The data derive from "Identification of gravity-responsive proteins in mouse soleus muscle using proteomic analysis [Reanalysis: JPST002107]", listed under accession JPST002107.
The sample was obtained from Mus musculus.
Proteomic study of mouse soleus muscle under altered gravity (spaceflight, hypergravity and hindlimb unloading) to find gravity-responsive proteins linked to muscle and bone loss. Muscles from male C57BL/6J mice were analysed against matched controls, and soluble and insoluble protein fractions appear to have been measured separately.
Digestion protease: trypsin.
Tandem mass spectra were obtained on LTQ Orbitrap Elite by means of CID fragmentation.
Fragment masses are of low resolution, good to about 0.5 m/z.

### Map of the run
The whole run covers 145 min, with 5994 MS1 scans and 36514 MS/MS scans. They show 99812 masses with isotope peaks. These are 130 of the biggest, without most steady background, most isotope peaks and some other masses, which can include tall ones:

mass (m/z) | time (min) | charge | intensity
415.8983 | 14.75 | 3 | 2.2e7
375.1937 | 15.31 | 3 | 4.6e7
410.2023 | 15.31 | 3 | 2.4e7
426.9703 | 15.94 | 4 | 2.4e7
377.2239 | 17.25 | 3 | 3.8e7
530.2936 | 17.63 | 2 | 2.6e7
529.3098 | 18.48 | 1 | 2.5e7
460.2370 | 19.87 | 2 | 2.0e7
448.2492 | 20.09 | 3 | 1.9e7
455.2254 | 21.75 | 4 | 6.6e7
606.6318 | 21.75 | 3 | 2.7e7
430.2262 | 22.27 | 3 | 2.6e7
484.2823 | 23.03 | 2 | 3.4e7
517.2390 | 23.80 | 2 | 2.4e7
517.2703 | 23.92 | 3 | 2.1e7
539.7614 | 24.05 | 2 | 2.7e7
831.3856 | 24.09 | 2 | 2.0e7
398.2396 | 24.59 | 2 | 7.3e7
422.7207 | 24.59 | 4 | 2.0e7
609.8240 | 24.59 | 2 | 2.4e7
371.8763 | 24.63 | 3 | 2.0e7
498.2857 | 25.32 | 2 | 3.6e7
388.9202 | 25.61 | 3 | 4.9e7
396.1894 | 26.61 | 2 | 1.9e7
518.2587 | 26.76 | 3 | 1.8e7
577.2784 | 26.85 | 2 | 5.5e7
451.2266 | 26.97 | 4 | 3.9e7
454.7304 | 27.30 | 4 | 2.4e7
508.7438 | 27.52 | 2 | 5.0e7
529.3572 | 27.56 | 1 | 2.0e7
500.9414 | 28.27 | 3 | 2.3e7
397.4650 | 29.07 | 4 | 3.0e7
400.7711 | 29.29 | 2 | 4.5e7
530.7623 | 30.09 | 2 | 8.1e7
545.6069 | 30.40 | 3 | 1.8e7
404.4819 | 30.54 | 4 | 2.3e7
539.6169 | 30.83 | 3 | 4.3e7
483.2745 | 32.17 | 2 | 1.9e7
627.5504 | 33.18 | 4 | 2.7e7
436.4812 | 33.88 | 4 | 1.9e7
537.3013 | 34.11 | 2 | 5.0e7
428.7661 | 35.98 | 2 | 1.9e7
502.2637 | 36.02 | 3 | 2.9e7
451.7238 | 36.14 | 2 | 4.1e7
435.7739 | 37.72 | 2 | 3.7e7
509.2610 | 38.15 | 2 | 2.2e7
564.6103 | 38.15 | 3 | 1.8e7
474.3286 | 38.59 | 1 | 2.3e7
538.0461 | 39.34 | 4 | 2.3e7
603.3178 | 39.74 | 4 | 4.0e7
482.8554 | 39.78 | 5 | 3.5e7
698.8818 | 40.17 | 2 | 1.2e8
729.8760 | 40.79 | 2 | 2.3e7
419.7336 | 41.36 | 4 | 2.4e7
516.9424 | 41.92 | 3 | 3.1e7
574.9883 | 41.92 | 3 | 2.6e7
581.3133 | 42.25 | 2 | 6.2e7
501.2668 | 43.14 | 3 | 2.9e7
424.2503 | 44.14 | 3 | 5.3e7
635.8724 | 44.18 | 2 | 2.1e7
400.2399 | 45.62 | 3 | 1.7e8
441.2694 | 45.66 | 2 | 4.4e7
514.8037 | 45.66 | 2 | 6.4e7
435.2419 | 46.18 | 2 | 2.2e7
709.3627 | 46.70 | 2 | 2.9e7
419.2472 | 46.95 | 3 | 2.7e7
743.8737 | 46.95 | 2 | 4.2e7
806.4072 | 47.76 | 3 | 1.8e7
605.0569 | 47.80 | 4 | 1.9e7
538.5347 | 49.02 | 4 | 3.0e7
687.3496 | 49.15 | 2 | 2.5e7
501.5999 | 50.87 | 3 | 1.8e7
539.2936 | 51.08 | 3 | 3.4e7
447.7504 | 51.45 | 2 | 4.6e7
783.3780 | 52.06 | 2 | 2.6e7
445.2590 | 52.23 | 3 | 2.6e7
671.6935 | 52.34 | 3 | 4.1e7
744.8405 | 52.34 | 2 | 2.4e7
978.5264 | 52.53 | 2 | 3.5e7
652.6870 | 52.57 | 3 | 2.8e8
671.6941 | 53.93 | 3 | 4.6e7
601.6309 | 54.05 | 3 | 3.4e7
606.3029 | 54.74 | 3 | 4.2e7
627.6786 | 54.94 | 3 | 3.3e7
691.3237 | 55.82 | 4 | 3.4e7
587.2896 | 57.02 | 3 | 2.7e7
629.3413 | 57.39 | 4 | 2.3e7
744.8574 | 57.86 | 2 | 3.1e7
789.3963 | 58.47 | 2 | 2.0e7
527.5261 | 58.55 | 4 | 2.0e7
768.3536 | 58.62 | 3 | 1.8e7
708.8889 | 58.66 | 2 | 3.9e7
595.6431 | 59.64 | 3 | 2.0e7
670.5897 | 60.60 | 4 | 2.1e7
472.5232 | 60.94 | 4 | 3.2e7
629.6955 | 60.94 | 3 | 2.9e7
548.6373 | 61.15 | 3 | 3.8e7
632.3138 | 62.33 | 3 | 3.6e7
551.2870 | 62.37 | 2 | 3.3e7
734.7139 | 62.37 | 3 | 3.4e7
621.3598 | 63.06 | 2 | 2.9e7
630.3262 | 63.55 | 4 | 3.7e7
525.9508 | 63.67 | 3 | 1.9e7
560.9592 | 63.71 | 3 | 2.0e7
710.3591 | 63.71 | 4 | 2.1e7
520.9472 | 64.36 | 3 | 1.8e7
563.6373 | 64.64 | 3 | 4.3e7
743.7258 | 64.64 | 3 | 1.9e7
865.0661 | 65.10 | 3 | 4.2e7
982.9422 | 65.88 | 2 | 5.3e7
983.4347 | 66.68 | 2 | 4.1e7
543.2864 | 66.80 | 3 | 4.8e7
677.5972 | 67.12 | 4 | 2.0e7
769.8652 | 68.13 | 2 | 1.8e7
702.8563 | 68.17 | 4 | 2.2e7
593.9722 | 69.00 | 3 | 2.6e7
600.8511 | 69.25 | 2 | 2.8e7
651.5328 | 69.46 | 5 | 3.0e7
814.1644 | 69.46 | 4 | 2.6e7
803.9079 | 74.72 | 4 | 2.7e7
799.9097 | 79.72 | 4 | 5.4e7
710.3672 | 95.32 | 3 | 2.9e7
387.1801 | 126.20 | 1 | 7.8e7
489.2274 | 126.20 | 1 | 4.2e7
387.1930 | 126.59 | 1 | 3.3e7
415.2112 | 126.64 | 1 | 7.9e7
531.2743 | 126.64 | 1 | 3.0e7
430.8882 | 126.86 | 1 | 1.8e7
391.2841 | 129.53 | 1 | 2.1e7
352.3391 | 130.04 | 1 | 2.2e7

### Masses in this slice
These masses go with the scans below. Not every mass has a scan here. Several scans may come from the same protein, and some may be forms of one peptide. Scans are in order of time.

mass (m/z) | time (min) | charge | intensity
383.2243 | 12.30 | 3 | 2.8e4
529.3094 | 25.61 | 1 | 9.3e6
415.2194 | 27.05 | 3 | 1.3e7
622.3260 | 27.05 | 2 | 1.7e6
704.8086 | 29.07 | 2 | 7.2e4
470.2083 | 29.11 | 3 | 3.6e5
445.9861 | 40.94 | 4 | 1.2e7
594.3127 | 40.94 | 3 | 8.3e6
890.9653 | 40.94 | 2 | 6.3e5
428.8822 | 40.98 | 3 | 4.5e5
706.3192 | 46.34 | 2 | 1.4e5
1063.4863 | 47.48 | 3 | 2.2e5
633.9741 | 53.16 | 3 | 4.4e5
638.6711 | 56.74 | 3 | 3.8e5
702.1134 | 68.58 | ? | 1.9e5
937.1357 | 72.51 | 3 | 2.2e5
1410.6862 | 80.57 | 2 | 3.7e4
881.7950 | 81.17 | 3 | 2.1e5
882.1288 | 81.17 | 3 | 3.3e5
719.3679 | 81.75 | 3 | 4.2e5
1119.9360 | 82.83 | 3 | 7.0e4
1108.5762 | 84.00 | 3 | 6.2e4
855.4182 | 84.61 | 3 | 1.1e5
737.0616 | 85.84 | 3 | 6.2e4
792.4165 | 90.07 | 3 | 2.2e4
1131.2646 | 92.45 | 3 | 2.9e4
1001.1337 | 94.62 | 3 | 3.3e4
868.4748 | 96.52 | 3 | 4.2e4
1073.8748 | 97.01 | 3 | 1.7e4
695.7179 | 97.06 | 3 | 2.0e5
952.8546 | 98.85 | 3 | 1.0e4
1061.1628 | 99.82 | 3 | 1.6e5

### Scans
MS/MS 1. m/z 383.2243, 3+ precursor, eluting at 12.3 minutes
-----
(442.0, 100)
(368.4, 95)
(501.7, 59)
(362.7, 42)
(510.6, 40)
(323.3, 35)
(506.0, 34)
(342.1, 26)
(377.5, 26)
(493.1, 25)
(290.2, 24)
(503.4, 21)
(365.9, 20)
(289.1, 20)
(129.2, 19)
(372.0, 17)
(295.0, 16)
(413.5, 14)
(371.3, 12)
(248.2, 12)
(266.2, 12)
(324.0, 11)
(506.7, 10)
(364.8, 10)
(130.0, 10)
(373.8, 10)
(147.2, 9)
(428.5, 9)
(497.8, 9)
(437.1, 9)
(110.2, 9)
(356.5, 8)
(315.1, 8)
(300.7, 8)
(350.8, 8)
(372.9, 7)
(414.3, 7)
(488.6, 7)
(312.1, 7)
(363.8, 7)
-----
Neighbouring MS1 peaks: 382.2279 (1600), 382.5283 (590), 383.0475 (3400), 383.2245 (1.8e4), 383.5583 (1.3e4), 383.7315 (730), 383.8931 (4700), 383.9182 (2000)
Call: HKPPK(+57.02)VQEK
Assignment confidence: low
Not ruled out: HK(+57.02)PPKVQEK [very low]
Source protein: Alpha-actinin-2 (Actn2, Q9JI91) (or a close relative), if the peptide is right
Ion assignments (best match):
147.2,y1
248.2,b2-18
266.2,b2
323.3,b5^2+
377.5,precursor-18^3+
437.1,b7^2+
442.0,y7^2+
501.7,b8^2+
503.4,y4
506.0,y8^2+

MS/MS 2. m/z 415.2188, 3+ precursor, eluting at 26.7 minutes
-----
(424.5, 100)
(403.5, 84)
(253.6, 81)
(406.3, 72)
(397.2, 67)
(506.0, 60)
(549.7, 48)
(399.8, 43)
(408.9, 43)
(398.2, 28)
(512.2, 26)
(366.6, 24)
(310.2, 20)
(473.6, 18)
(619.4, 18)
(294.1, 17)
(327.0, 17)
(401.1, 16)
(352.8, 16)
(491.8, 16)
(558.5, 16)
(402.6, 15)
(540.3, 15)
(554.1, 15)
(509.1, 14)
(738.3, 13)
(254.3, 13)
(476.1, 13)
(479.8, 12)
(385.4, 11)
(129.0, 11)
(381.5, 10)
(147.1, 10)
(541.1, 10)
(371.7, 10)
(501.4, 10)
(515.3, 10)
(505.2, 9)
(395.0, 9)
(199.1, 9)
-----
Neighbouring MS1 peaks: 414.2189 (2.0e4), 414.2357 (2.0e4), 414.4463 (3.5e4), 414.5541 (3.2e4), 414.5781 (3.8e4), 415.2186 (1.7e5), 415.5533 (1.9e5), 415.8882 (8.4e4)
Call: HRPDLIDYSK
Assignment confidence: very high
Source protein: Alpha-actinin-2 (Actn2, Q9JI91)
Ion assignments:
147.1,y1
199.1,y3^2+
253.6,b4^2+
294.1,b2
310.2,b5^2+
366.6,b6^2+ or b9^3+
397.2,y3
424.5,b7^2+
476.1,y8^2+
506.0,b8^2+
512.2,y4
540.3,b9-18^2+
549.7,b9^2+
554.1,y9^2+
619.4,b5
738.3,y6

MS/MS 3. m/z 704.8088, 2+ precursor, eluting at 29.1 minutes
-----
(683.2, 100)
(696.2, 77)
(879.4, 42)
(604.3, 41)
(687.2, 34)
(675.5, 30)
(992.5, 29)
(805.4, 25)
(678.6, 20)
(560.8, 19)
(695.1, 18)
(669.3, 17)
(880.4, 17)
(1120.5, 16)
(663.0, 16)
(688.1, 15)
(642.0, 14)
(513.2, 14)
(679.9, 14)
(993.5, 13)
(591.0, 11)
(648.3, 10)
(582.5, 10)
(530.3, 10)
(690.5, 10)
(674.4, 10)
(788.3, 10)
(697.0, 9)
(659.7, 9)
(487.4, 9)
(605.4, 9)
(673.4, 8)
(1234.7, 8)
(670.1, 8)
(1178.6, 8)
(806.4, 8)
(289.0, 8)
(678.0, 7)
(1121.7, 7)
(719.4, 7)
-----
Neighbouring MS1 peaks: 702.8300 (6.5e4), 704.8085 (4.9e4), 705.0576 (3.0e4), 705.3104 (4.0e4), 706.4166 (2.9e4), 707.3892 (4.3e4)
Call: C(+57.02)QKIC(+57.02)DQWDR
Assignment confidence: very high
Source protein: Alpha-actinin-2 (Actn2, Q9JI91)
Ion assignments:
289.0,b2
513.2,b4-17
530.3,b4
604.3,y4
605.4,y4 isotope
696.2,precursor-18^2+
719.4,y5
788.3,b6-17
805.4,b6
806.4,b6 isotope
879.4,y6
880.4,y6 isotope
992.5,y7
993.5,y7 isotope
1120.5,y8
1121.7,y8 isotope
1234.7,b9

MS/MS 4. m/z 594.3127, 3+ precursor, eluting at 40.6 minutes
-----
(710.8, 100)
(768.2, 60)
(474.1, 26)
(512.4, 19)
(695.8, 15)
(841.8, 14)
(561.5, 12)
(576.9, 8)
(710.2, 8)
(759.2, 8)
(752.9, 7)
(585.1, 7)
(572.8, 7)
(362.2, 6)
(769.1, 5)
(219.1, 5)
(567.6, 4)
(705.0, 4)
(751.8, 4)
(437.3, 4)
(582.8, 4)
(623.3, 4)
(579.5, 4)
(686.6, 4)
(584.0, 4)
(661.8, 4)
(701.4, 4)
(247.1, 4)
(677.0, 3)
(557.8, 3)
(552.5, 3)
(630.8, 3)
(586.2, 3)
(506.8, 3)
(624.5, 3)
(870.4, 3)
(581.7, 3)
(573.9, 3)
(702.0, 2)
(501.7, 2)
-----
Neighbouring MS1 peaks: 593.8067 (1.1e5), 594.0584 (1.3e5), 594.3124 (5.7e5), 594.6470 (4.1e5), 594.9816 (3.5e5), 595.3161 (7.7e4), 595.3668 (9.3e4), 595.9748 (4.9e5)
Call: VFDPEGKGSLKADYVR
Assignment confidence: very high
Source protein: Myosin regulatory light chain 2, ventricular/cardiac muscle isoform (Myl2, P51667)
Ion assignments:
247.1,b2
362.2,b3
437.3,y3
474.1,y13^3+
512.4,y14^3+
552.5,y4
561.5,y15^3+
623.3,y5
710.8,y13^2+
768.2,y14^2+
841.8,y15^2+

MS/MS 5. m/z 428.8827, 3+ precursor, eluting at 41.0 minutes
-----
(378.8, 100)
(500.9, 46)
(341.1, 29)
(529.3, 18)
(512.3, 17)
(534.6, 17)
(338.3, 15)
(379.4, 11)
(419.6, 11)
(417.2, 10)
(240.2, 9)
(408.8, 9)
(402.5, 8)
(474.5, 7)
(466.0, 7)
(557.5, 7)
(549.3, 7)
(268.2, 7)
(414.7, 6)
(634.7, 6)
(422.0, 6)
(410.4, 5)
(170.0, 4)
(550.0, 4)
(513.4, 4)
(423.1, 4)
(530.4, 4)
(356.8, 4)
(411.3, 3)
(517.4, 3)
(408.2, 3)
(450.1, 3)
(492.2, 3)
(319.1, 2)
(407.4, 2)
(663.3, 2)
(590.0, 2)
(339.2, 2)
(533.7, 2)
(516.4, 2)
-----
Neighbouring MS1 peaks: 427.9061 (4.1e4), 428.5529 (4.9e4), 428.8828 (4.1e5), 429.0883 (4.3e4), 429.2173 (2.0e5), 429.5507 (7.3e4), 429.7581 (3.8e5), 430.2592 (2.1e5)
Call: K(+43.01)LEDFRDYR
Assignment confidence: low
Not ruled out: (+43.01)-KLEDFRDYR [low]
Source protein: Alpha-actinin-2 (Actn2, Q9JI91) (or a close relative)
Ion assignments (best match):
268.2,b2-17
338.3,y2
378.8,y5^2+
417.2,b6^2+
474.5,b7^2+
500.9,y7^2+
512.3,b4-17
513.4,b4-17 isotope
529.3,b4
530.4,b4 isotope
557.5,y8^2+

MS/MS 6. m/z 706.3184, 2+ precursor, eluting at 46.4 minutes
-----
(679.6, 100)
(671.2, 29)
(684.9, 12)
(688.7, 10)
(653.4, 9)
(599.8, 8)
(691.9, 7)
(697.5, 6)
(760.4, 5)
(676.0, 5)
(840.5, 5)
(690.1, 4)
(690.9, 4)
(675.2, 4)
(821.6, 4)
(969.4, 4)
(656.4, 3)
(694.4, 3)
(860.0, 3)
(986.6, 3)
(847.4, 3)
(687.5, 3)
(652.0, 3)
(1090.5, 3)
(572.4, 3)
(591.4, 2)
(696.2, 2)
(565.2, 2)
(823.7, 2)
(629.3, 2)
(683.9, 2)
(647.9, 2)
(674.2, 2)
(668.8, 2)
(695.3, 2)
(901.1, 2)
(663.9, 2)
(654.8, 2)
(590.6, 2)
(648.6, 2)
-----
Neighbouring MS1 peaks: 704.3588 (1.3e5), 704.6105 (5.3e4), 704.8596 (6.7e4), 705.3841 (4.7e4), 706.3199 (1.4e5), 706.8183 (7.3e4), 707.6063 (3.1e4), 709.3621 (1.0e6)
Call: (+43.01)-GITQEQM(+15.99)NEFR
Assignment confidence: low
Source protein: Alpha-actinin-2 (Actn2, Q9JI91), if the peptide is right
Ion assignments:
565.2,y4
572.4,b5
599.8,y9^2+
656.4,y10^2+
694.4,y5-18
840.5,y6
847.4,b7
969.4,y7
1090.5,b9

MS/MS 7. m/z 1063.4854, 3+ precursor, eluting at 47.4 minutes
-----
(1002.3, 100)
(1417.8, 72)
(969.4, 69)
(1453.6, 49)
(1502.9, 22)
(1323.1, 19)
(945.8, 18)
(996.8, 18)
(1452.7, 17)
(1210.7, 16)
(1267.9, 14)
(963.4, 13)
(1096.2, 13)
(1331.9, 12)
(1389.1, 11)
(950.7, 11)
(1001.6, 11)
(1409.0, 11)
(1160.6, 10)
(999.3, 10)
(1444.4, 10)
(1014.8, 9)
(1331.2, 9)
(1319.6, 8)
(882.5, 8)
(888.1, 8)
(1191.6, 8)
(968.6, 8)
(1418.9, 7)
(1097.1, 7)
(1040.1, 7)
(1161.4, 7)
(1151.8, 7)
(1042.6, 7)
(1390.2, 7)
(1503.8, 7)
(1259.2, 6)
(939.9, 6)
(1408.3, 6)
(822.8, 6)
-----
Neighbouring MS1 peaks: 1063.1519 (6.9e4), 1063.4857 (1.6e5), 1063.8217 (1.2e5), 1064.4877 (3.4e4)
Call: AIVAGDQN(+0.98)VEYKGTVWHKDC(+57.02)FTC(+57.02)SNC(+57.02)K
Assignment confidence: low
Not ruled out: AIVAGDQ(+0.98)NVEYKGTVWHKDC(+57.02)FTC(+57.02)SNC(+57.02)K [very low]; AIVAGDQNVEYKGTVWHKDC(+57.02)FTC(+57.02)SN(+0.98)C(+57.02)K [very low]; AIVAGDQNVEYKGTVWHKDC(+57.02)FTC(+57.02)SNC(+57.02)K picked at isotope +1 [very low]
Source protein: Four and a half LIM domains protein 1 (Fhl1, P97447)
Ion assignments (best match):
945.8,y23^3+
950.7,y15^2+
969.4,y24^3+
999.3,b18^2+
1002.3,y25^3+
1014.8,y16^2+ or b26^3+
1040.1,y26^3+
1096.2,y17^2+
1160.6,y18^2+
1191.6,y9
1267.9,y20^2+
1319.6,y10
1331.9,y21^2+ or b23-18^2+
1389.1,y22^2+
1417.8,y23^2+
1453.6,y24^2+
1502.9,y25^2+

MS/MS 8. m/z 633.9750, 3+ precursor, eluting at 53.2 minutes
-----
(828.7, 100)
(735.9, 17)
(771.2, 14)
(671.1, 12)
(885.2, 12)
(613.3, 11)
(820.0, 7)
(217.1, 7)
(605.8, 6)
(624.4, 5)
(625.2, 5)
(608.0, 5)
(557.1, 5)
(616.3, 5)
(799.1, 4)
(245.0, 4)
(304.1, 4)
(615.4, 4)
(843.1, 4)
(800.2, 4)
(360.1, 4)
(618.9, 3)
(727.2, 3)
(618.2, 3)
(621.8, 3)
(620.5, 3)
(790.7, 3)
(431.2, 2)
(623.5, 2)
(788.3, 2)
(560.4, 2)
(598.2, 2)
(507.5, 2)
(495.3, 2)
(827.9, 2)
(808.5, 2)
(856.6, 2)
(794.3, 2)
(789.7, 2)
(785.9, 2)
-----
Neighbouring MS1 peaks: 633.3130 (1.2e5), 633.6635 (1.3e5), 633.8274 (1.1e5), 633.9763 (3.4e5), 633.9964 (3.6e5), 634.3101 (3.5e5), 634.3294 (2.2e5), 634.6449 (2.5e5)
Call: MLDAEDIVNTPK(+57.02)PDER
Assignment confidence: low
Not ruled out: MLDAEDIVNTPKPD(+57.02)ER [very low]
Source protein: Alpha-actinin-2 (Actn2, Q9JI91), if the peptide is right
Ion assignments (best match):
217.1,a2
245.0,b2
304.1,y2
360.1,b3
431.2,b4
507.5,y8^2+
560.4,b5
613.3,y10^2+
671.1,y11^2+
771.2,y13^2+
788.3,b7
828.7,y14^2+
885.2,y15^2+

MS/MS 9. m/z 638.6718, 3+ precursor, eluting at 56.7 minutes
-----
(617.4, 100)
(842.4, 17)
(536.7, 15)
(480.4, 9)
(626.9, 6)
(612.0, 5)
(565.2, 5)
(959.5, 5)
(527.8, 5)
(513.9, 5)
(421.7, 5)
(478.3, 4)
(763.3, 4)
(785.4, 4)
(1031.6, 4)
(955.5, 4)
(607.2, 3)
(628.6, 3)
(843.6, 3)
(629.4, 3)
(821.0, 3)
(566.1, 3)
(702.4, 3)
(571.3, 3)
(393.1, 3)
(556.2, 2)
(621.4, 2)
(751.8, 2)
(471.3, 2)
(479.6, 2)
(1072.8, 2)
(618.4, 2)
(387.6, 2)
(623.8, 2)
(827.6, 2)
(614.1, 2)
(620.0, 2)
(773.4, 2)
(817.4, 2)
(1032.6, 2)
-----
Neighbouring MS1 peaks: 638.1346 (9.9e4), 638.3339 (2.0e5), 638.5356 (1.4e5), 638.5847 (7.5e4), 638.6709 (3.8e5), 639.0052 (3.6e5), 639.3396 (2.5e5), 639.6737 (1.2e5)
Call: RQFAAQAN(+0.98)AIGPWIQNK
Assignment confidence: high
Source protein: Alpha-actinin-2 (Actn2, Q9JI91)
Ion assignments:
478.3,y8^2+
480.4,b9^2+
513.9,y9^2+
536.7,b10^2+
565.2,b11^2+
571.3,y10^2+
702.4,b6
773.4,b7
785.4,y6
842.4,y7
843.6,y7 isotope
955.5,y8
959.5,b9

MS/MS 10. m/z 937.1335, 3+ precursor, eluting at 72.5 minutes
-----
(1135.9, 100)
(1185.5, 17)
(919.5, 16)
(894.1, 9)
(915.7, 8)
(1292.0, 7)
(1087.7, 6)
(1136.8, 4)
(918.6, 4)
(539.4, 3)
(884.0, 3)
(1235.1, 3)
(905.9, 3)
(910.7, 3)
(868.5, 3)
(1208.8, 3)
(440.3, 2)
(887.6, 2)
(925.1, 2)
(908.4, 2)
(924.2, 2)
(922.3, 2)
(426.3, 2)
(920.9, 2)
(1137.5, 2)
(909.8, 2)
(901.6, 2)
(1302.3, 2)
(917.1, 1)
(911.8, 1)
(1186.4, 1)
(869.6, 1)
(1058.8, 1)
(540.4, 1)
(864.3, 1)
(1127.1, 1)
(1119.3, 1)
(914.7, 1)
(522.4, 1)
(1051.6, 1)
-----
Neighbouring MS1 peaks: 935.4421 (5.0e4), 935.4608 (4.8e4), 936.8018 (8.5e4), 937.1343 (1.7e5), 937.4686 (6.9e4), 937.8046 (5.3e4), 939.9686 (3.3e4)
Call: IINVVPGDSGVYSFEVQN(+0.98)PVGKDSC(+57.02)K
Assignment confidence: low
Not ruled out: IINVVPGDSGVYSFEVQ(+0.98)NPVGKDSC(+57.02)K [very low]
Source protein: Titin (Ttn, A2ASS6), if the peptide is right
Ion assignments (best match):
440.3,b4
539.4,b5
540.4,b5 isotope
894.1,b17-18^2+
1135.9,y21^2+
1185.5,y22^2+
1208.8,b23^2+
1235.1,y23^2+
1292.0,y24^2+

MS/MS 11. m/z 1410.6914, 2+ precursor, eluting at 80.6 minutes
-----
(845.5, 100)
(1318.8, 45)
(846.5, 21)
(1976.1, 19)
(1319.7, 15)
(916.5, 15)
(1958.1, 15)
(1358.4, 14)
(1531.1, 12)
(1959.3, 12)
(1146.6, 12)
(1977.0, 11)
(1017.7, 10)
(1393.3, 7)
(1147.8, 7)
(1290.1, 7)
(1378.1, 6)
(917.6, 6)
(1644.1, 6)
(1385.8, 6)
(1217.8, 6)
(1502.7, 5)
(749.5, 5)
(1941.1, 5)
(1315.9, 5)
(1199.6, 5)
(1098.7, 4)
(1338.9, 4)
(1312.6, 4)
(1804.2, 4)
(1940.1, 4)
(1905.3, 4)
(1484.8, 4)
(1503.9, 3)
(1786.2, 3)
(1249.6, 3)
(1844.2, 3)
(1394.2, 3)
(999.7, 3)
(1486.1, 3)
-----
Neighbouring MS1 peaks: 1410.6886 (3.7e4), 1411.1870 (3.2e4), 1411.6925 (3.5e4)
Call: ATN(+0.98)GSGQATSTAELLVTAETAPPNFSQR
Assignment confidence: moderate
Not ruled out: ATNGSGQ(+0.98)ATSTAELLVTAETAPPNFSQR [very low]
Source protein: Titin (Ttn, A2ASS6), if the peptide is right
Ion assignments (best match):
845.5,y7
846.5,y7 isotope
916.5,y8
917.6,y8 isotope
999.7,y9-18
1017.7,y9
1146.6,y10
1199.6,y11-18
1217.8,y11
1315.9,y26-18^2+
1318.8,y12
1319.7,y12 isotope
1385.8,b15-18
1484.8,b16-18
1502.7,b16
1531.1,y14
1644.1,y15
1786.2,b19-18
1804.2,b19
1844.2,y17
1958.1,b21-18
1976.1,b21
1977.0,b21 isotope

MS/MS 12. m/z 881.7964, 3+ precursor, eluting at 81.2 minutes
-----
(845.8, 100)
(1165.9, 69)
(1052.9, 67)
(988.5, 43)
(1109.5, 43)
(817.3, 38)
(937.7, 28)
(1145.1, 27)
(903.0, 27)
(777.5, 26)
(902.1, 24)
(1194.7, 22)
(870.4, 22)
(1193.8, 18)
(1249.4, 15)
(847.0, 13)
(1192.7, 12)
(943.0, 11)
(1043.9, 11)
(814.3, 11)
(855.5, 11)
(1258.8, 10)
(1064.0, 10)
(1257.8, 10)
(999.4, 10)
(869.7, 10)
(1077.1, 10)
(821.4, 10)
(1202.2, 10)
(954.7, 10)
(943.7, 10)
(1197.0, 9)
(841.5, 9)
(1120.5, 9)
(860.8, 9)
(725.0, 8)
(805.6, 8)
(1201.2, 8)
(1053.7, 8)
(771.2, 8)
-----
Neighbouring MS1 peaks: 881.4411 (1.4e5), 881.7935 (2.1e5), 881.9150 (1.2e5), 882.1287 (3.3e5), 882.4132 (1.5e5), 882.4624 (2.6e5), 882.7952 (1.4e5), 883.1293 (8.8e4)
Call: ELLALETALGGQC(+57.02)VERQDVAEITK
Assignment confidence: very high
Source protein: Telethonin (Tcap, O70548)
Ion assignments:
817.3,y14^2+
841.5,b8
845.8,y15^2+
902.1,y16^2+
937.7,y17^2+
954.7,b9
1052.9,y19^2+
1109.5,y20^2+
1145.1,y21^2+
1201.2,y22^2+
1257.8,y23^2+

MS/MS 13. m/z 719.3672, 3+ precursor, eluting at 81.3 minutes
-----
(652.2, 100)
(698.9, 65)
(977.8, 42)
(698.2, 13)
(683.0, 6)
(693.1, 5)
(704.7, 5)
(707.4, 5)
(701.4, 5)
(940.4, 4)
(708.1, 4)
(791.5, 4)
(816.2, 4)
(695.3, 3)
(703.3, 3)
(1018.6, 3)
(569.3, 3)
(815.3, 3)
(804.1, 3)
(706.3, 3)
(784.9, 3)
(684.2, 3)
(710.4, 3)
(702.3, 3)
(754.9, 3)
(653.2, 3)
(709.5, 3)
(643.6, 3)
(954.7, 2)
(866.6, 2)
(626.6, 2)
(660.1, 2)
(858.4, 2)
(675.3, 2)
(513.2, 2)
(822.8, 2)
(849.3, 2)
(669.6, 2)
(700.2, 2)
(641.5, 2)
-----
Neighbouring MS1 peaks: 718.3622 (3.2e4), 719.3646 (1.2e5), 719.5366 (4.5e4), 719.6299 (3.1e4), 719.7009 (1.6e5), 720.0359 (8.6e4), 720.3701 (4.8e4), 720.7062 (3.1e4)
Call: no reliable match

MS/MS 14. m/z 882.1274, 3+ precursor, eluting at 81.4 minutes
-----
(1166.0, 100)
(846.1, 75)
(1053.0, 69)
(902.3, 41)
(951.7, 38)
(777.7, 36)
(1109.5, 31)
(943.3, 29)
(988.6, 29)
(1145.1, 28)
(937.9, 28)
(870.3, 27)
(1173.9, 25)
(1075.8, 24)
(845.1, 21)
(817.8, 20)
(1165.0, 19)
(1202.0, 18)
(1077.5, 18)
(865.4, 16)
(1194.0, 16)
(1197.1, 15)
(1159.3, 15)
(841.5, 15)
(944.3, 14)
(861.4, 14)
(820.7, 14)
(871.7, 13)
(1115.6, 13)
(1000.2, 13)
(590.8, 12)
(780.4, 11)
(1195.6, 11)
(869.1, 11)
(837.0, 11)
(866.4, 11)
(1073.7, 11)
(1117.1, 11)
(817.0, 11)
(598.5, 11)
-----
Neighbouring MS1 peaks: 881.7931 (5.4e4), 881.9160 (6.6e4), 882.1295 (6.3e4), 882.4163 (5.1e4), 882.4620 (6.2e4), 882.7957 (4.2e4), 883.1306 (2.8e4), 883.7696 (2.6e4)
Call: ELLALETALGGQC(+57.02)VERQ(+0.98)DVAEITK
Assignment confidence: very low
Not ruled out: ELLALETALGGQ(+0.98)C(+57.02)VERQDVAEITK [very low]
Source protein: Telethonin (Tcap, O70548), if the peptide is right
Ion assignments (best match):
817.8,y14^2+
841.5,b8
846.1,y15^2+
902.3,y16^2+
937.9,y17^2+
988.6,y18^2+
1053.0,y19^2+
1109.5,y20^2+
1145.1,y21^2+
1202.0,y22^2+

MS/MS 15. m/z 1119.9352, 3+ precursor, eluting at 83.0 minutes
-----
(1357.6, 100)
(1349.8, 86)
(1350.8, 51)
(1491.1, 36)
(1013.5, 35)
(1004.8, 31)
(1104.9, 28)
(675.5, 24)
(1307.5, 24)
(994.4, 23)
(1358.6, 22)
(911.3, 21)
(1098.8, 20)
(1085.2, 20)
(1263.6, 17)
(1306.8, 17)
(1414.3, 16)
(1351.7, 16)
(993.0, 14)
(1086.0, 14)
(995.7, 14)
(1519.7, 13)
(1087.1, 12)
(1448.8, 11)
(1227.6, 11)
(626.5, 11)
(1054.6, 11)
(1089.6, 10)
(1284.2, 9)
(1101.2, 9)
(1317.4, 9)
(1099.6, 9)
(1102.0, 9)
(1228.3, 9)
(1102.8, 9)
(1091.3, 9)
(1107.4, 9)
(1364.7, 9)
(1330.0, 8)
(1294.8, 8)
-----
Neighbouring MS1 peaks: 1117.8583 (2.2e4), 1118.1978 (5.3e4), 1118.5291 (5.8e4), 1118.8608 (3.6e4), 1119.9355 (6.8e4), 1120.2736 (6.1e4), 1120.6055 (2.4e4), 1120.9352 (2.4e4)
Call: YGVGPGITSASVVANYPFKVPGPPGTPQVTAVTK picked at isotope +1
Assignment confidence: low
Not ruled out: YGVGPGITSASVVAN(+0.98)YPFKVPGPPGTPQVTAVTK [very low]; YGVGPGITSASVVANYPFKVPGPPGTPQ(+0.98)VTAVTK [very low]
Source protein: Titin (Ttn, A2ASS6), if the peptide is right
Ion assignments (best match):
626.5,b7-18
675.5,y14^2+
911.3,y18^2+
993.0,y19^2+
994.4,y30^3+
995.7,b20-18^2+
1004.8,b20^2+
1013.5,y31^3+
1085.2,y21^2+
1089.6,b12
1098.8,y11
1099.6,y11 isotope
1227.6,y24^2+
1263.6,y25^2+
1349.8,y14
1350.8,y14 isotope
1357.6,y27^2+
1448.8,y15
1491.1,y30^2+
1519.7,y31^2+ or b16-17

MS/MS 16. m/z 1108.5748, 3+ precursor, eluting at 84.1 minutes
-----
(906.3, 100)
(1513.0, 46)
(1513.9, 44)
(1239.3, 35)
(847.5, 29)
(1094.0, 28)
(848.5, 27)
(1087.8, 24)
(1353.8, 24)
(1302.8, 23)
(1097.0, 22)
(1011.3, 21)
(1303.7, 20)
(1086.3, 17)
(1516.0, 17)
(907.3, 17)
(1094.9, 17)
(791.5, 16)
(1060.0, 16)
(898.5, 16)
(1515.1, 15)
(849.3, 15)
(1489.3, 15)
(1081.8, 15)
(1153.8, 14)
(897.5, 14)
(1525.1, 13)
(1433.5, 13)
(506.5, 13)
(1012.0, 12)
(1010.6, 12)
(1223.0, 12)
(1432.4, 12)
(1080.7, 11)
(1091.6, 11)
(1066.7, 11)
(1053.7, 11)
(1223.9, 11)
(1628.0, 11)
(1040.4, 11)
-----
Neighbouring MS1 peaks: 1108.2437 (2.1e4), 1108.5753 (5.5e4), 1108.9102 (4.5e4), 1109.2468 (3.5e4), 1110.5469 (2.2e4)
Call: HRPDLIDYSKLNKDDPIGN(+0.98)INLAMEIAEK
Assignment confidence: low
Not ruled out: HRPDLIDYSKLN(+0.98)KDDPIGNINLAMEIAEK [very low]; HRPDLIDYSKLNKDDPIGNIN(+0.98)LAMEIAEK [very low]
Source protein: Alpha-actinin-2 (Actn2, Q9JI91)
Ion assignments (best match):
506.5,b4
791.5,y7
847.5,b7
906.3,b15^2+
1010.6,b8
1011.3,b17^2+ or y27^3+
1080.7,b9-17
1097.0,b19^2+
1153.8,b20^2+
1239.3,y22^2+
1302.8,b23^2+
1489.3,b26^2+
1516.0,y27^2+ or b27-18^2+
1525.1,b27^2+

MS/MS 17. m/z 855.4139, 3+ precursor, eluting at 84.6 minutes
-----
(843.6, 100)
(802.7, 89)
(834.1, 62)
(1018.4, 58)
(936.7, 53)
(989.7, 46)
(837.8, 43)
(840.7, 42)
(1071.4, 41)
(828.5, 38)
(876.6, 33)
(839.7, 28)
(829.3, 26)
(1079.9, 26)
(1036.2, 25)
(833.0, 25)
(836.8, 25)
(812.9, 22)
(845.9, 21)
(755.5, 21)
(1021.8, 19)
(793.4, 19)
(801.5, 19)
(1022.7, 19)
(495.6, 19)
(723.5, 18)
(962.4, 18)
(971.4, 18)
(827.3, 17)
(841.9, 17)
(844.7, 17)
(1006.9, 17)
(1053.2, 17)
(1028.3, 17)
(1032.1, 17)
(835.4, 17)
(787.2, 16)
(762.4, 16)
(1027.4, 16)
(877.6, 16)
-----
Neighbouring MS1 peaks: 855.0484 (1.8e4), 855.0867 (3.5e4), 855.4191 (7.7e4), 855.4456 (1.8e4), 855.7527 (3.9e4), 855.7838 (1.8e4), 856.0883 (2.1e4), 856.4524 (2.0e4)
Call: EGN(+0.98)DLYHEMIESGVINLKDATSK
Assignment confidence: very low
Not ruled out: EGNDLYHEMIESGVINLKDATSK picked at isotope +1 [very low]; EGNDLYHEMIESGVIN(+0.98)LKDATSK [very low]
Source protein: ATP synthase F(1) complex catalytic subunit beta, mitochondrial (Atp5f1b, P56480), if the peptide is right
Ion assignments (best match):
762.4,y7
876.6,y8
877.6,y8 isotope
936.7,y17^2+
989.7,y9
1018.4,y18^2+
1079.9,b19^2+

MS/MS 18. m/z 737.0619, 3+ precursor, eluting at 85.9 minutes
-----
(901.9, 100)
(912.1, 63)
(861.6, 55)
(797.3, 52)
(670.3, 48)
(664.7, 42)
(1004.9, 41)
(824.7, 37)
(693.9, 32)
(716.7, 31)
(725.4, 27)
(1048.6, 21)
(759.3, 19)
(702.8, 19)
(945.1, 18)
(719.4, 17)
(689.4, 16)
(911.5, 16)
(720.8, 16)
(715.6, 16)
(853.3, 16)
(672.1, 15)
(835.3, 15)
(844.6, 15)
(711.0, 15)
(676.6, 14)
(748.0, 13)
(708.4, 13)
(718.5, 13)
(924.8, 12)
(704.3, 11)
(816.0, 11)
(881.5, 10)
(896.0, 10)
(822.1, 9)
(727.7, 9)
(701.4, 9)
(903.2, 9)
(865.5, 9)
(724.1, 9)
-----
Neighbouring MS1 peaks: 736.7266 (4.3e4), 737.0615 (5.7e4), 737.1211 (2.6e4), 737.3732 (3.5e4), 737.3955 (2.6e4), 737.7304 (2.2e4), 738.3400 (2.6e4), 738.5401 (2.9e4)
Call: LSWTQVSN(+0.98)EVQALNYKVTK
Assignment confidence: very low
Not ruled out: LSWTQVSNEVQALN(+0.98)YKVTK [very low]; LSWTQVSNEVQ(+0.98)ALNYKVTK [very low]; LSWTQVSNEVQALNYKVTK picked at isotope +1 [very low]
Source protein: Titin (Ttn, A2ASS6), if the peptide is right
Ion assignments (best match):
748.0,y13^2+
797.3,y14^2+
861.6,y15^2+
865.5,y7
912.1,y16^2+
1004.9,y17^2+
1048.6,y18^2+

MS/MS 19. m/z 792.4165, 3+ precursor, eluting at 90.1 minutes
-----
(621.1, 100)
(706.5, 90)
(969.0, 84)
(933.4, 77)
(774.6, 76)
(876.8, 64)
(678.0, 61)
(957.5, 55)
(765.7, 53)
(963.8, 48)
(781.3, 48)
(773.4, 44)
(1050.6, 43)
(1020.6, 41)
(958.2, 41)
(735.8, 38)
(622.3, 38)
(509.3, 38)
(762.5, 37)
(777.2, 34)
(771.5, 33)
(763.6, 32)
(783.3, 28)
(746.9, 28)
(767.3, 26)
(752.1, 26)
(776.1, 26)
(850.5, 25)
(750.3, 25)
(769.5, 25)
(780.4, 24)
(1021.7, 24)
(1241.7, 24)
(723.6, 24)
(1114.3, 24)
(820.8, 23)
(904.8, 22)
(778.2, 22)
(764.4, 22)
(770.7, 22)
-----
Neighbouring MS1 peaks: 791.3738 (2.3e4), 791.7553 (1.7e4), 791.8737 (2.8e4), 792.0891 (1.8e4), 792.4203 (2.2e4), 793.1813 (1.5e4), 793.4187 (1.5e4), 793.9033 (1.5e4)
Call: (+43.01)-AM(+15.99)GVDPQQKVELGIDLLAYGAK
Assignment confidence: very low
Not ruled out: AM(+15.99)GVDPQQK(+43.01)VELGIDLLAYGAK [very low]; AMGVDP(+15.99)QQK(+43.01)VELGIDLLAYGAK [very low]
Source protein: Myozenin-1 (Myoz1, Q9JK37), if the peptide is right
Ion assignments (best match):
509.3,y5
820.8,b15^2+
850.5,y8
963.8,y9
1020.6,y10
1021.7,y10 isotope

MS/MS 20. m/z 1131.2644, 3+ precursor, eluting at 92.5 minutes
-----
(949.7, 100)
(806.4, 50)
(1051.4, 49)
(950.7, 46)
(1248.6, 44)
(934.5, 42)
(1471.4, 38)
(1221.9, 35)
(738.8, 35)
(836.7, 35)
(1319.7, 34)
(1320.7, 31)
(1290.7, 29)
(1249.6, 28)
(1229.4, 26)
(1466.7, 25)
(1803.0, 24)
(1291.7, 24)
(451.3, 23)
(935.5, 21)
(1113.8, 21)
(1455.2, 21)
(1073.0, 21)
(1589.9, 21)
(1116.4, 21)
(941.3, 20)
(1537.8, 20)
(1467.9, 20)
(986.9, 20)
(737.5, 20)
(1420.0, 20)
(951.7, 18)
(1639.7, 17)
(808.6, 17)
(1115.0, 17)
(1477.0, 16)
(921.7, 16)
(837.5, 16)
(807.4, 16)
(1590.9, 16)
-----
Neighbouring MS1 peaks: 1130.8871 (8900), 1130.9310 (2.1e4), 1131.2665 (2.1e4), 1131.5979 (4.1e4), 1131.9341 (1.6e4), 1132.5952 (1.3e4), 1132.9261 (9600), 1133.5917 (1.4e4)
Call: ASLRIPVVLPEDEGIYTAFASNIKGNAIC(+57.02)SGK picked at isotope +1
Assignment confidence: very low
Not ruled out: ASLRIPVVLPEDEGIYTAFASN(+0.98)IKGNAIC(+57.02)SGK [very low]; ASLRIPVVLPEDEGIYTAFASNIKGN(+0.98)AIC(+57.02)SGK [very low]
Source protein: Titin (Ttn, A2ASS6), if the peptide is right
Ion assignments (best match):
451.3,y4
737.5,b7
738.8,b14^2+
806.4,y8
807.4,y8 isotope
808.6,a8
836.7,b8
837.5,b8 isotope
921.7,a9
934.5,y9
935.5,y9 isotope
949.7,b9
950.7,b9 isotope
986.9,y19^2+
1051.4,y20^2+
1221.9,y23^2+
1229.4,b23^2+
1248.6,y12
1249.6,y12 isotope
1290.7,b12
1291.7,b12 isotope
1319.7,y13
1320.7,y13 isotope
1420.0,b13
1466.7,y14
1537.8,y15
1589.9,b15
1590.9,b15 isotope

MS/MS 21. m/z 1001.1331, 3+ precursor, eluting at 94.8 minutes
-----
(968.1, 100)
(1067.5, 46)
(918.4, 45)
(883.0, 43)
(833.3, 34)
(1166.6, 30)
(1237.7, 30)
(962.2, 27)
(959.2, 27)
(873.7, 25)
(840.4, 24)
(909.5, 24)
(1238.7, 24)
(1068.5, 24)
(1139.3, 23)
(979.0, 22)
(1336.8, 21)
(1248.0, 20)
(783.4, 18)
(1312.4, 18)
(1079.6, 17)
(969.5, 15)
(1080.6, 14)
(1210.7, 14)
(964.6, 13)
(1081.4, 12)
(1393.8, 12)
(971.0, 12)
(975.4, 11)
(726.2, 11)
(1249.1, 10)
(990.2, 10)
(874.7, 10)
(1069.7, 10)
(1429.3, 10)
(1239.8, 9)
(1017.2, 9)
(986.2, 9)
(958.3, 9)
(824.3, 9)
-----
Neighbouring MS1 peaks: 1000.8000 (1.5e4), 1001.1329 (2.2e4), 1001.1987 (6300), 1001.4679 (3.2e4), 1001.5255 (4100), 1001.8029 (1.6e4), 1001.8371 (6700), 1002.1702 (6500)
Call: TGNPSHIGSIDPN(+0.98)C(+57.02)DVVAVVQDAFEC(+57.02)AK
Assignment confidence: moderate
Not ruled out: TGN(+0.98)PSHIGSIDPNC(+57.02)DVVAVVQDAFEC(+57.02)AK [very low]
Source protein: [Pyruvate dehydrogenase (acetyl-transferring)] kinase isozyme 4, mitochondrial (Pdk4, O70571), if the peptide is right
Ion assignments (best match):
833.3,b16^2+
840.4,y7
883.0,b17^2+
909.5,b18-18^2+
918.4,b18^2+
959.2,b19-18^2+
962.2,y17^2+
964.6,b10
968.1,b19^2+
1067.5,y9
1068.5,y9 isotope
1079.6,b11
1080.6,b11 isotope
1139.3,b22^2+ or y21-18^2+
1166.6,y10
1237.7,y11
1238.7,y11 isotope
1336.8,y12

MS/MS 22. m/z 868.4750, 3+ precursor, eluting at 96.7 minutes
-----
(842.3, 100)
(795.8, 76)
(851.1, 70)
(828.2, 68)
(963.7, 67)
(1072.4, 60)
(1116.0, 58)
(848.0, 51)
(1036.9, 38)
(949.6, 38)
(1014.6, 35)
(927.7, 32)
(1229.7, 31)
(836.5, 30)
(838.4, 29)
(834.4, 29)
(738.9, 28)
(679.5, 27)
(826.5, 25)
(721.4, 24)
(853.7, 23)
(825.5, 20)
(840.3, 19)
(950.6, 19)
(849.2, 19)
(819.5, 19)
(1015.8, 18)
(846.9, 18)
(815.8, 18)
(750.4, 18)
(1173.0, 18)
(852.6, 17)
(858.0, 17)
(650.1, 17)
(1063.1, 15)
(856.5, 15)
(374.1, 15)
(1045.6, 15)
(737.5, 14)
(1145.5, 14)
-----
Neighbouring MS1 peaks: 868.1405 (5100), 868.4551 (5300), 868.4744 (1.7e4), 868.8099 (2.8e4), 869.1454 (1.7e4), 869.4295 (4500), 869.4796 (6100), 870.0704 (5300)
Call: ASLRIPVVLPEDEGIYTAFASNIK
Assignment confidence: very high
Source protein: Titin (Ttn, A2ASS6)
Ion assignments:
374.1,y3
679.5,y6
737.5,b7
738.9,b14^2+
750.4,y7
795.8,b15^2+
819.5,b8-17 or y15-17^2+
828.2,y15^2+
834.4,y8-17
836.5,b8
927.7,b17^2+
949.6,b9
950.6,b9 isotope
1014.6,y9
1015.8,y9 isotope
1036.9,b19^2+
1063.1,b20-18^2+
1072.4,b20^2+
1116.0,b21^2+
1173.0,b22^2+

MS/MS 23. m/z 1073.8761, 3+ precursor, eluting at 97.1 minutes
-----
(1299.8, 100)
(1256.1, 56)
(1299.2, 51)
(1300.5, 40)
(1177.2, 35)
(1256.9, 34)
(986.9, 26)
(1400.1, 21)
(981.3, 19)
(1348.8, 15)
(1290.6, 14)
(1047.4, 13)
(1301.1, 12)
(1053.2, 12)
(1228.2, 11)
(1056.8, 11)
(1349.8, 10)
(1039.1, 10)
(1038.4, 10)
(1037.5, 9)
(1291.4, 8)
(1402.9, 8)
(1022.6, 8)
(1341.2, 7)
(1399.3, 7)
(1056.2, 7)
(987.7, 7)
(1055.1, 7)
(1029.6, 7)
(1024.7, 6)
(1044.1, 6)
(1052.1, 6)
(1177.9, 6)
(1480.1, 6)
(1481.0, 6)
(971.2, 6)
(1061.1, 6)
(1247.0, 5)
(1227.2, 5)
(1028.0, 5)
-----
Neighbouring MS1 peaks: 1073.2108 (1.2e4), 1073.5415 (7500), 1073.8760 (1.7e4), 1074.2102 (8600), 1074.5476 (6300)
Call: FLC(+57.02)TVSGTPVIEIIWQKDGAALSPSPDC(+57.02)R picked at isotope +2
Assignment confidence: low
Source protein: Titin (Ttn, A2ASS6), if the peptide is right
Ion assignments:
986.9,y27^3+ or b17^2+
1227.2,y22^2+
1256.1,y23^2+
1299.2,y24^2+
1348.8,y25^2+
1399.3,y26^2+

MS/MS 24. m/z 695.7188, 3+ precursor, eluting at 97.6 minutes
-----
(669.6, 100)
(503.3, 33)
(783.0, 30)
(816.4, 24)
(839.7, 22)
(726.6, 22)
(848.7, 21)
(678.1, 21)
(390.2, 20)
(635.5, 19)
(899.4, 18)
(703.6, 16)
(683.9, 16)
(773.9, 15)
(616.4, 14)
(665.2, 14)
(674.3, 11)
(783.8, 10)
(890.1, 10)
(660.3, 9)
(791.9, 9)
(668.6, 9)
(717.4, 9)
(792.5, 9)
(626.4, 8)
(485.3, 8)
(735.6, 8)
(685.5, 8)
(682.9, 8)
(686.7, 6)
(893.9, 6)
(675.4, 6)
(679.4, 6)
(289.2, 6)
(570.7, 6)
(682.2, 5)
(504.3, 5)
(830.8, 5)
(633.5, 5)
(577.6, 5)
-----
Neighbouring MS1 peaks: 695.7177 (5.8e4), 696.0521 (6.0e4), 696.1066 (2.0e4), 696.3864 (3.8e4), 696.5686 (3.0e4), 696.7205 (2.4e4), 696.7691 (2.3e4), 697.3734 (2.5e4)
Call: ISVPRDVMLEELSLLTNR
Assignment confidence: very high
Source protein: Myozenin-1 (Myoz1, Q9JK37)
Ion assignments:
289.2,y2
390.2,y3
485.3,y4-18
503.3,y4
504.3,y4 isotope
570.7,b10^2+
616.4,y5
626.4,b11-18^2+
635.5,b11^2+
660.3,y11^2+
668.6,b6
682.9,b12-18^2+
685.5,y6-18
703.6,y6
726.6,b13-18^2+
735.6,b13^2+
783.0,b14-18^2+
791.9,b14^2+
816.4,y7
839.7,b15-18^2+
848.7,b15^2+
890.1,b16-18^2+
893.9,y15^2+
899.4,b16^2+

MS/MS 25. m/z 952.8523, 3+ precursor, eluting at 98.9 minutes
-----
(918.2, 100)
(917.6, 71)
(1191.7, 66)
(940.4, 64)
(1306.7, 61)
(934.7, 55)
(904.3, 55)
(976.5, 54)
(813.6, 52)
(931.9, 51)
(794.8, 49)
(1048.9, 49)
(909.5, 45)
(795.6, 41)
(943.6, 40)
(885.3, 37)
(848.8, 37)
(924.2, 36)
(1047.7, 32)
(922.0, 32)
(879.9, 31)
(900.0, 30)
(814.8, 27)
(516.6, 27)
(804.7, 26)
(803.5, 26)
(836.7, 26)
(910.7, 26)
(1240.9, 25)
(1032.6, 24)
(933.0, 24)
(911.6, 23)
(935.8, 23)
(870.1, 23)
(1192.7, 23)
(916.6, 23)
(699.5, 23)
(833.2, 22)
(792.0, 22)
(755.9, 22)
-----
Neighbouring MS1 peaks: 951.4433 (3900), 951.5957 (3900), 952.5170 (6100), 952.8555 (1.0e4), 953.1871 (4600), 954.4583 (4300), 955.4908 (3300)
Call: AMGVDPQQ(+0.98)KVELGIDLLAYGAKAELPK picked at isotope +1
Assignment confidence: very low
Not ruled out: AMGVDPQ(+0.98)QKVELGIDLLAYGAKAELPK picked at isotope +1 [very low]; AMGVDPQQKVELGIDLLAYGAKAELPK picked at isotope +2 [very low]
Source protein: Myozenin-1 (Myoz1, Q9JK37)
Ion assignments (best match):
699.5,b7
792.0,b15^2+
813.6,y8
833.2,y23^3+
836.7,y16^2+
848.8,b16^2+
885.3,y25^3+
940.4,b18^2+
976.5,y9
1047.7,y10
1191.7,y22^2+
1306.7,b25^2+

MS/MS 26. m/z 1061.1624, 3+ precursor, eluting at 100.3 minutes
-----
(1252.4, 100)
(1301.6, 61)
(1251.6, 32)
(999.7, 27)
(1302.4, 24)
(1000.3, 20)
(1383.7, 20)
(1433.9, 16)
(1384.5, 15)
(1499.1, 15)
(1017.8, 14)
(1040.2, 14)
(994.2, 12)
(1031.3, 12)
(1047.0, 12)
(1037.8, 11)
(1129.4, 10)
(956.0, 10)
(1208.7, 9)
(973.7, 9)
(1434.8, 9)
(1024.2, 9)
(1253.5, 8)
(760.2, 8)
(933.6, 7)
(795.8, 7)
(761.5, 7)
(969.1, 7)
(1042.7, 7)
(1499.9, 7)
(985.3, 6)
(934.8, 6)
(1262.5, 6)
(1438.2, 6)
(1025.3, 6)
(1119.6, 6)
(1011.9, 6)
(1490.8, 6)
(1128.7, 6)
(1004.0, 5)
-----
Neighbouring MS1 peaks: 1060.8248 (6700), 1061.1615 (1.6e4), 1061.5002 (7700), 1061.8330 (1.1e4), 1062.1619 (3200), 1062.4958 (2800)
Call: AIMTYVSC(+57.02)FYHAFAGAEQ(+0.98)AETAANRIC(+57.02)K
Assignment confidence: low
Not ruled out: AIMTYVSC(+57.02)FYHAFAGAEQAETAAN(+0.98)RIC(+57.02)K [very low]
Source protein: Alpha-actinin-2 (Actn2, Q9JI91) (or a close relative)
Ion assignments (best match):
760.2,y14^2+
761.5,y6
795.8,y15^2+
933.6,y8
973.7,y18^2+
1037.8,y27^3+
1119.6,y20-18^2+
1128.7,y20^2+
1208.7,y21^2+
1252.4,y22^2+
1262.5,y11
1301.6,y23^2+
1433.9,y25^2+
1438.2,b26^2+
1499.1,y26^2+

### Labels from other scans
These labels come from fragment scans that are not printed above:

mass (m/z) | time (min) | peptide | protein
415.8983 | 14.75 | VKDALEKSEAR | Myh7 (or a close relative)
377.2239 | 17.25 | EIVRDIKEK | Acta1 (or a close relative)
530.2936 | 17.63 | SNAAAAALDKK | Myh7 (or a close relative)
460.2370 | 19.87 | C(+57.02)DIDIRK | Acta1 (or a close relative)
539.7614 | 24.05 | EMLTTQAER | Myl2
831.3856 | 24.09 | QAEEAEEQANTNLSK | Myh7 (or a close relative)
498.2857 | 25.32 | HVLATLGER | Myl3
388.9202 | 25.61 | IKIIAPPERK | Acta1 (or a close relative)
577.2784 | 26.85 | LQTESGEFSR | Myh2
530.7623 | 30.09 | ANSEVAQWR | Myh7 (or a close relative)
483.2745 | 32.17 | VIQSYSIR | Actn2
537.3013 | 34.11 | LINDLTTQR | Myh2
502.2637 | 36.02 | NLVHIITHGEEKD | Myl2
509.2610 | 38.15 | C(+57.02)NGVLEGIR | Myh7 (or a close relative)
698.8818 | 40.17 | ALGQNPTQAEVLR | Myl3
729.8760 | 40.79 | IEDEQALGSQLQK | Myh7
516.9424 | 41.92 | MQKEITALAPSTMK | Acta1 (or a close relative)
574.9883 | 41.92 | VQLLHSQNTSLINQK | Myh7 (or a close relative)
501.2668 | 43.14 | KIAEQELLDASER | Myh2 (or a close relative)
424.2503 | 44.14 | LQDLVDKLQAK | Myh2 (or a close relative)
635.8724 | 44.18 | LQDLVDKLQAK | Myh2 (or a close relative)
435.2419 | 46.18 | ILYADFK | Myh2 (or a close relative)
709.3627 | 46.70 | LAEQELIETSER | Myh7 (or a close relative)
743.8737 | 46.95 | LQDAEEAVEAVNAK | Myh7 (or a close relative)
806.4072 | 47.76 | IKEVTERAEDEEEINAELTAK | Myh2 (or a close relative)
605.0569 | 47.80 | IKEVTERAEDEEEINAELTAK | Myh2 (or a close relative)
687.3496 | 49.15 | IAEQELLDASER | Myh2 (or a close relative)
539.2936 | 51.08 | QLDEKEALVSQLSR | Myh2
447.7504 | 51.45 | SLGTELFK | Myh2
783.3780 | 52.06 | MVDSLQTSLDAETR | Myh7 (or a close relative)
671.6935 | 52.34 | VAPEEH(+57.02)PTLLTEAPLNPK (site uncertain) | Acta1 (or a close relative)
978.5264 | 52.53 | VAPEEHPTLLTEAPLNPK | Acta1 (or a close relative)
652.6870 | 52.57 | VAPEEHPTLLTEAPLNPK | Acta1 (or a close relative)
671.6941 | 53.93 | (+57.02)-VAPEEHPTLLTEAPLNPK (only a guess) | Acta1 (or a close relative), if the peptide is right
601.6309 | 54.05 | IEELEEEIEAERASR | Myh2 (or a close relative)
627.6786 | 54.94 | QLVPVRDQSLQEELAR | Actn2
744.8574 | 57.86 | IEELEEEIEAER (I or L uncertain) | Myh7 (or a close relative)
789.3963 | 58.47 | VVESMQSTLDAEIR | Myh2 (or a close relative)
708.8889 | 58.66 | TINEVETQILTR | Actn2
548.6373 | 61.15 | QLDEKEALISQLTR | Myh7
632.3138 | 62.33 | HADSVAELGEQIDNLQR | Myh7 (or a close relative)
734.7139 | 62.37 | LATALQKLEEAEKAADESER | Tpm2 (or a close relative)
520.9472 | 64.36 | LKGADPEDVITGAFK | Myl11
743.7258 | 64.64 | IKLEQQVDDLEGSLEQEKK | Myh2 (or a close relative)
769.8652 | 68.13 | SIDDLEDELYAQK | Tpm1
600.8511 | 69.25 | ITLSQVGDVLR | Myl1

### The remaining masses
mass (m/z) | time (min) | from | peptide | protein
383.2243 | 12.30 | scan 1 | HKPPK(+57.02)VQEK (only a guess) | Actn2 (or a close relative), if the peptide is right
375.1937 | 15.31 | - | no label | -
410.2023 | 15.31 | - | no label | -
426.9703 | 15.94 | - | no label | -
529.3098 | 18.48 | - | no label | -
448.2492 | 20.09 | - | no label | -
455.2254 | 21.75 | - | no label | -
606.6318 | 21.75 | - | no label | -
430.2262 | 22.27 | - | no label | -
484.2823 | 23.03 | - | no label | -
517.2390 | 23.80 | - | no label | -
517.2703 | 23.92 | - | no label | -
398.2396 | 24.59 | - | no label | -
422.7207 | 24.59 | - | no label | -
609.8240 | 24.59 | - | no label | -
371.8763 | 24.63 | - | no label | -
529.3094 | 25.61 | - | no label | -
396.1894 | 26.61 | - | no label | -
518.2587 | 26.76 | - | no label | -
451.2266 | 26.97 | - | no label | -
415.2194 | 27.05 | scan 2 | HRPDLIDYSK | Actn2
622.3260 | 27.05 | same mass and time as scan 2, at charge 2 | HRPDLIDYSK | Actn2
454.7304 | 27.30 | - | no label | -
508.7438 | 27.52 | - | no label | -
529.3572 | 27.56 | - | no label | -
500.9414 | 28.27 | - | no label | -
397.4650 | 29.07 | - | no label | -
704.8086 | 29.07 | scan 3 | C(+57.02)QKIC(+57.02)DQWDR | Actn2
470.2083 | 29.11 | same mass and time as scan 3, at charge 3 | C(+57.02)QKIC(+57.02)DQWDR | Actn2
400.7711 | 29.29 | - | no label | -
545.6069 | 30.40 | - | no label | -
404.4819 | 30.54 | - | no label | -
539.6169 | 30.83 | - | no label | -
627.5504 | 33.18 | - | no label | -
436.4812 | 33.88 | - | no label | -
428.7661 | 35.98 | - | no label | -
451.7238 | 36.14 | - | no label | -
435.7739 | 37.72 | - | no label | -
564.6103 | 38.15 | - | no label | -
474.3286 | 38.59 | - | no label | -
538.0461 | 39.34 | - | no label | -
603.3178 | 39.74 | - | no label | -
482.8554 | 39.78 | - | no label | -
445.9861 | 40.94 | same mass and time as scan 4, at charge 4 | VFDPEGKGSLKADYVR | Myl2
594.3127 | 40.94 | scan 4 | VFDPEGKGSLKADYVR | Myl2
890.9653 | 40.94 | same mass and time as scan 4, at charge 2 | VFDPEGKGSLKADYVR | Myl2
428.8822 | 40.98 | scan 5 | K(+43.01)LEDFRDYR (site uncertain) | Actn2 (or a close relative)
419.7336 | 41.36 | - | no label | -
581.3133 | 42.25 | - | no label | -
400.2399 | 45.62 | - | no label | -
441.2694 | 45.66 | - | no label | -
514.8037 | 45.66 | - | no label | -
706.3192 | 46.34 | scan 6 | (+43.01)-GITQEQM(+15.99)NEFR (only a guess) | Actn2, if the peptide is right
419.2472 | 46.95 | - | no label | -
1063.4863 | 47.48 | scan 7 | AIVAGDQN(+0.98)VEYKGTVWHKDC(+57.02)FTC(+57.02)SNC(+57.02)K (modification uncertain) | Fhl1
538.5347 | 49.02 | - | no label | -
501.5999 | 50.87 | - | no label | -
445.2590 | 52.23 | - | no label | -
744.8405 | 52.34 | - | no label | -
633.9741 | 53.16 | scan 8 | MLDAEDIVNTPK(+57.02)PDER (uncertain) | Actn2, if the peptide is right
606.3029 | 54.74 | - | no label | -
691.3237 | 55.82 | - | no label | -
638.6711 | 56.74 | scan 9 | RQFAAQAN(+0.98)AIGPWIQNK | Actn2
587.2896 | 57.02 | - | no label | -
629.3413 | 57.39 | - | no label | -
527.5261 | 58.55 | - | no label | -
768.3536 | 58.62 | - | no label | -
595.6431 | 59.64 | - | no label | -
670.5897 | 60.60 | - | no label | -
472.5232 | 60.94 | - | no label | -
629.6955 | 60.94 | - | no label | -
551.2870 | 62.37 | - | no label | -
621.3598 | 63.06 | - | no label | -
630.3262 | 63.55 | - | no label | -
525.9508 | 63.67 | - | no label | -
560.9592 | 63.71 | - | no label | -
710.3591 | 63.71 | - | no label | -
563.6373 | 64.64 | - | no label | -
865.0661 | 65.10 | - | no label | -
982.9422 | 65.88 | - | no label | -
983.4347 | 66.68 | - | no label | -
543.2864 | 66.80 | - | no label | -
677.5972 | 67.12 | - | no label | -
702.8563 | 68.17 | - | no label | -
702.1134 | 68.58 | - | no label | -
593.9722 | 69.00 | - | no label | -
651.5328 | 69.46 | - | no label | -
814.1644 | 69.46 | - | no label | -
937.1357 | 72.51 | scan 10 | IINVVPGDSGVYSFEVQN(+0.98)PVGKDSC(+57.02)K (uncertain) | Ttn, if the peptide is right
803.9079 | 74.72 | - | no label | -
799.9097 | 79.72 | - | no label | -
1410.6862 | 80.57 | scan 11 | ATN(+0.98)GSGQATSTAELLVTAETAPPNFSQR (uncertain) | Ttn, if the peptide is right
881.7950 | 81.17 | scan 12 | ELLALETALGGQC(+57.02)VERQDVAEITK | Tcap
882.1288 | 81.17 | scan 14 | ELLALETALGGQC(+57.02)VERQ(+0.98)DVAEITK (only a guess) | Tcap, if the peptide is right
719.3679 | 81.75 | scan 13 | no label | -
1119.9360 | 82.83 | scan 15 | YGVGPGITSASVVANYPFKVPGPPGTPQVTAVTK picked at isotope +1 (only a guess) | Ttn, if the peptide is right
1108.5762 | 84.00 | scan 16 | HRPDLIDYSKLNKDDPIGN(+0.98)INLAMEIAEK (site uncertain) | Actn2
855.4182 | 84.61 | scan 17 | EGN(+0.98)DLYHEMIESGVINLKDATSK (only a guess) | Atp5f1b, if the peptide is right
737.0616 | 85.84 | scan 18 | LSWTQVSN(+0.98)EVQALNYKVTK (only a guess) | Ttn, if the peptide is right
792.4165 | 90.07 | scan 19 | (+43.01)-AM(+15.99)GVDPQQKVELGIDLLAYGAK (only a guess) | Myoz1, if the peptide is right
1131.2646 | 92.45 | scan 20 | ASLRIPVVLPEDEGIYTAFASNIKGNAIC(+57.02)SGK picked at isotope +1 (only a guess) | Ttn, if the peptide is right
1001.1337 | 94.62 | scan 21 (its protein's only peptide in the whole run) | TGNPSHIGSIDPN(+0.98)C(+57.02)DVVAVVQDAFEC(+57.02)AK (uncertain) | Pdk4, if the peptide is right (rests on one peptide)
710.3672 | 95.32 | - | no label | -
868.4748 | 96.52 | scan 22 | ASLRIPVVLPEDEGIYTAFASNIK | Ttn
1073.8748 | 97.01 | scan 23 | FLC(+57.02)TVSGTPVIEIIWQKDGAALSPSPDC(+57.02)R picked at isotope +2 (only a guess) | Ttn, if the peptide is right
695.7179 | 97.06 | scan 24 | ISVPRDVMLEELSLLTNR | Myoz1
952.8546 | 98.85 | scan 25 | AMGVDPQQ(+0.98)KVELGIDLLAYGAKAELPK picked at isotope +1 (uncertain) | Myoz1
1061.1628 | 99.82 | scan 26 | AIMTYVSC(+57.02)FYHAFAGAEQ(+0.98)AETAANRIC(+57.02)K (site uncertain) | Actn2 (or a close relative)
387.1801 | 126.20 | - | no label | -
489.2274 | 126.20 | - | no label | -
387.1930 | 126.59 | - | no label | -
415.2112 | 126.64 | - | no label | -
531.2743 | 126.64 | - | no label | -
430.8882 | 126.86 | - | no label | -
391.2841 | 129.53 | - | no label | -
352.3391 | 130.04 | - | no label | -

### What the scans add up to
- Scans 2, 3, 5, 9, 16 and 26: 6 peptides of Alpha-actinin-2 (Actn2, Q9JI91). These scans cover residues 193-221, 244-271, 319-327, 483-492 and 640-656 of its 894 residues. 2 of the peptides could also come from a close relative. Scans 1, 6 and 8 may belong here too.
- Scans 24 and 25: 2 peptides of Myozenin-1 (Myoz1, Q9JK37). These scans cover residues 38-55 and 188-214 of its 296 residues. Scan 19 may belong here too.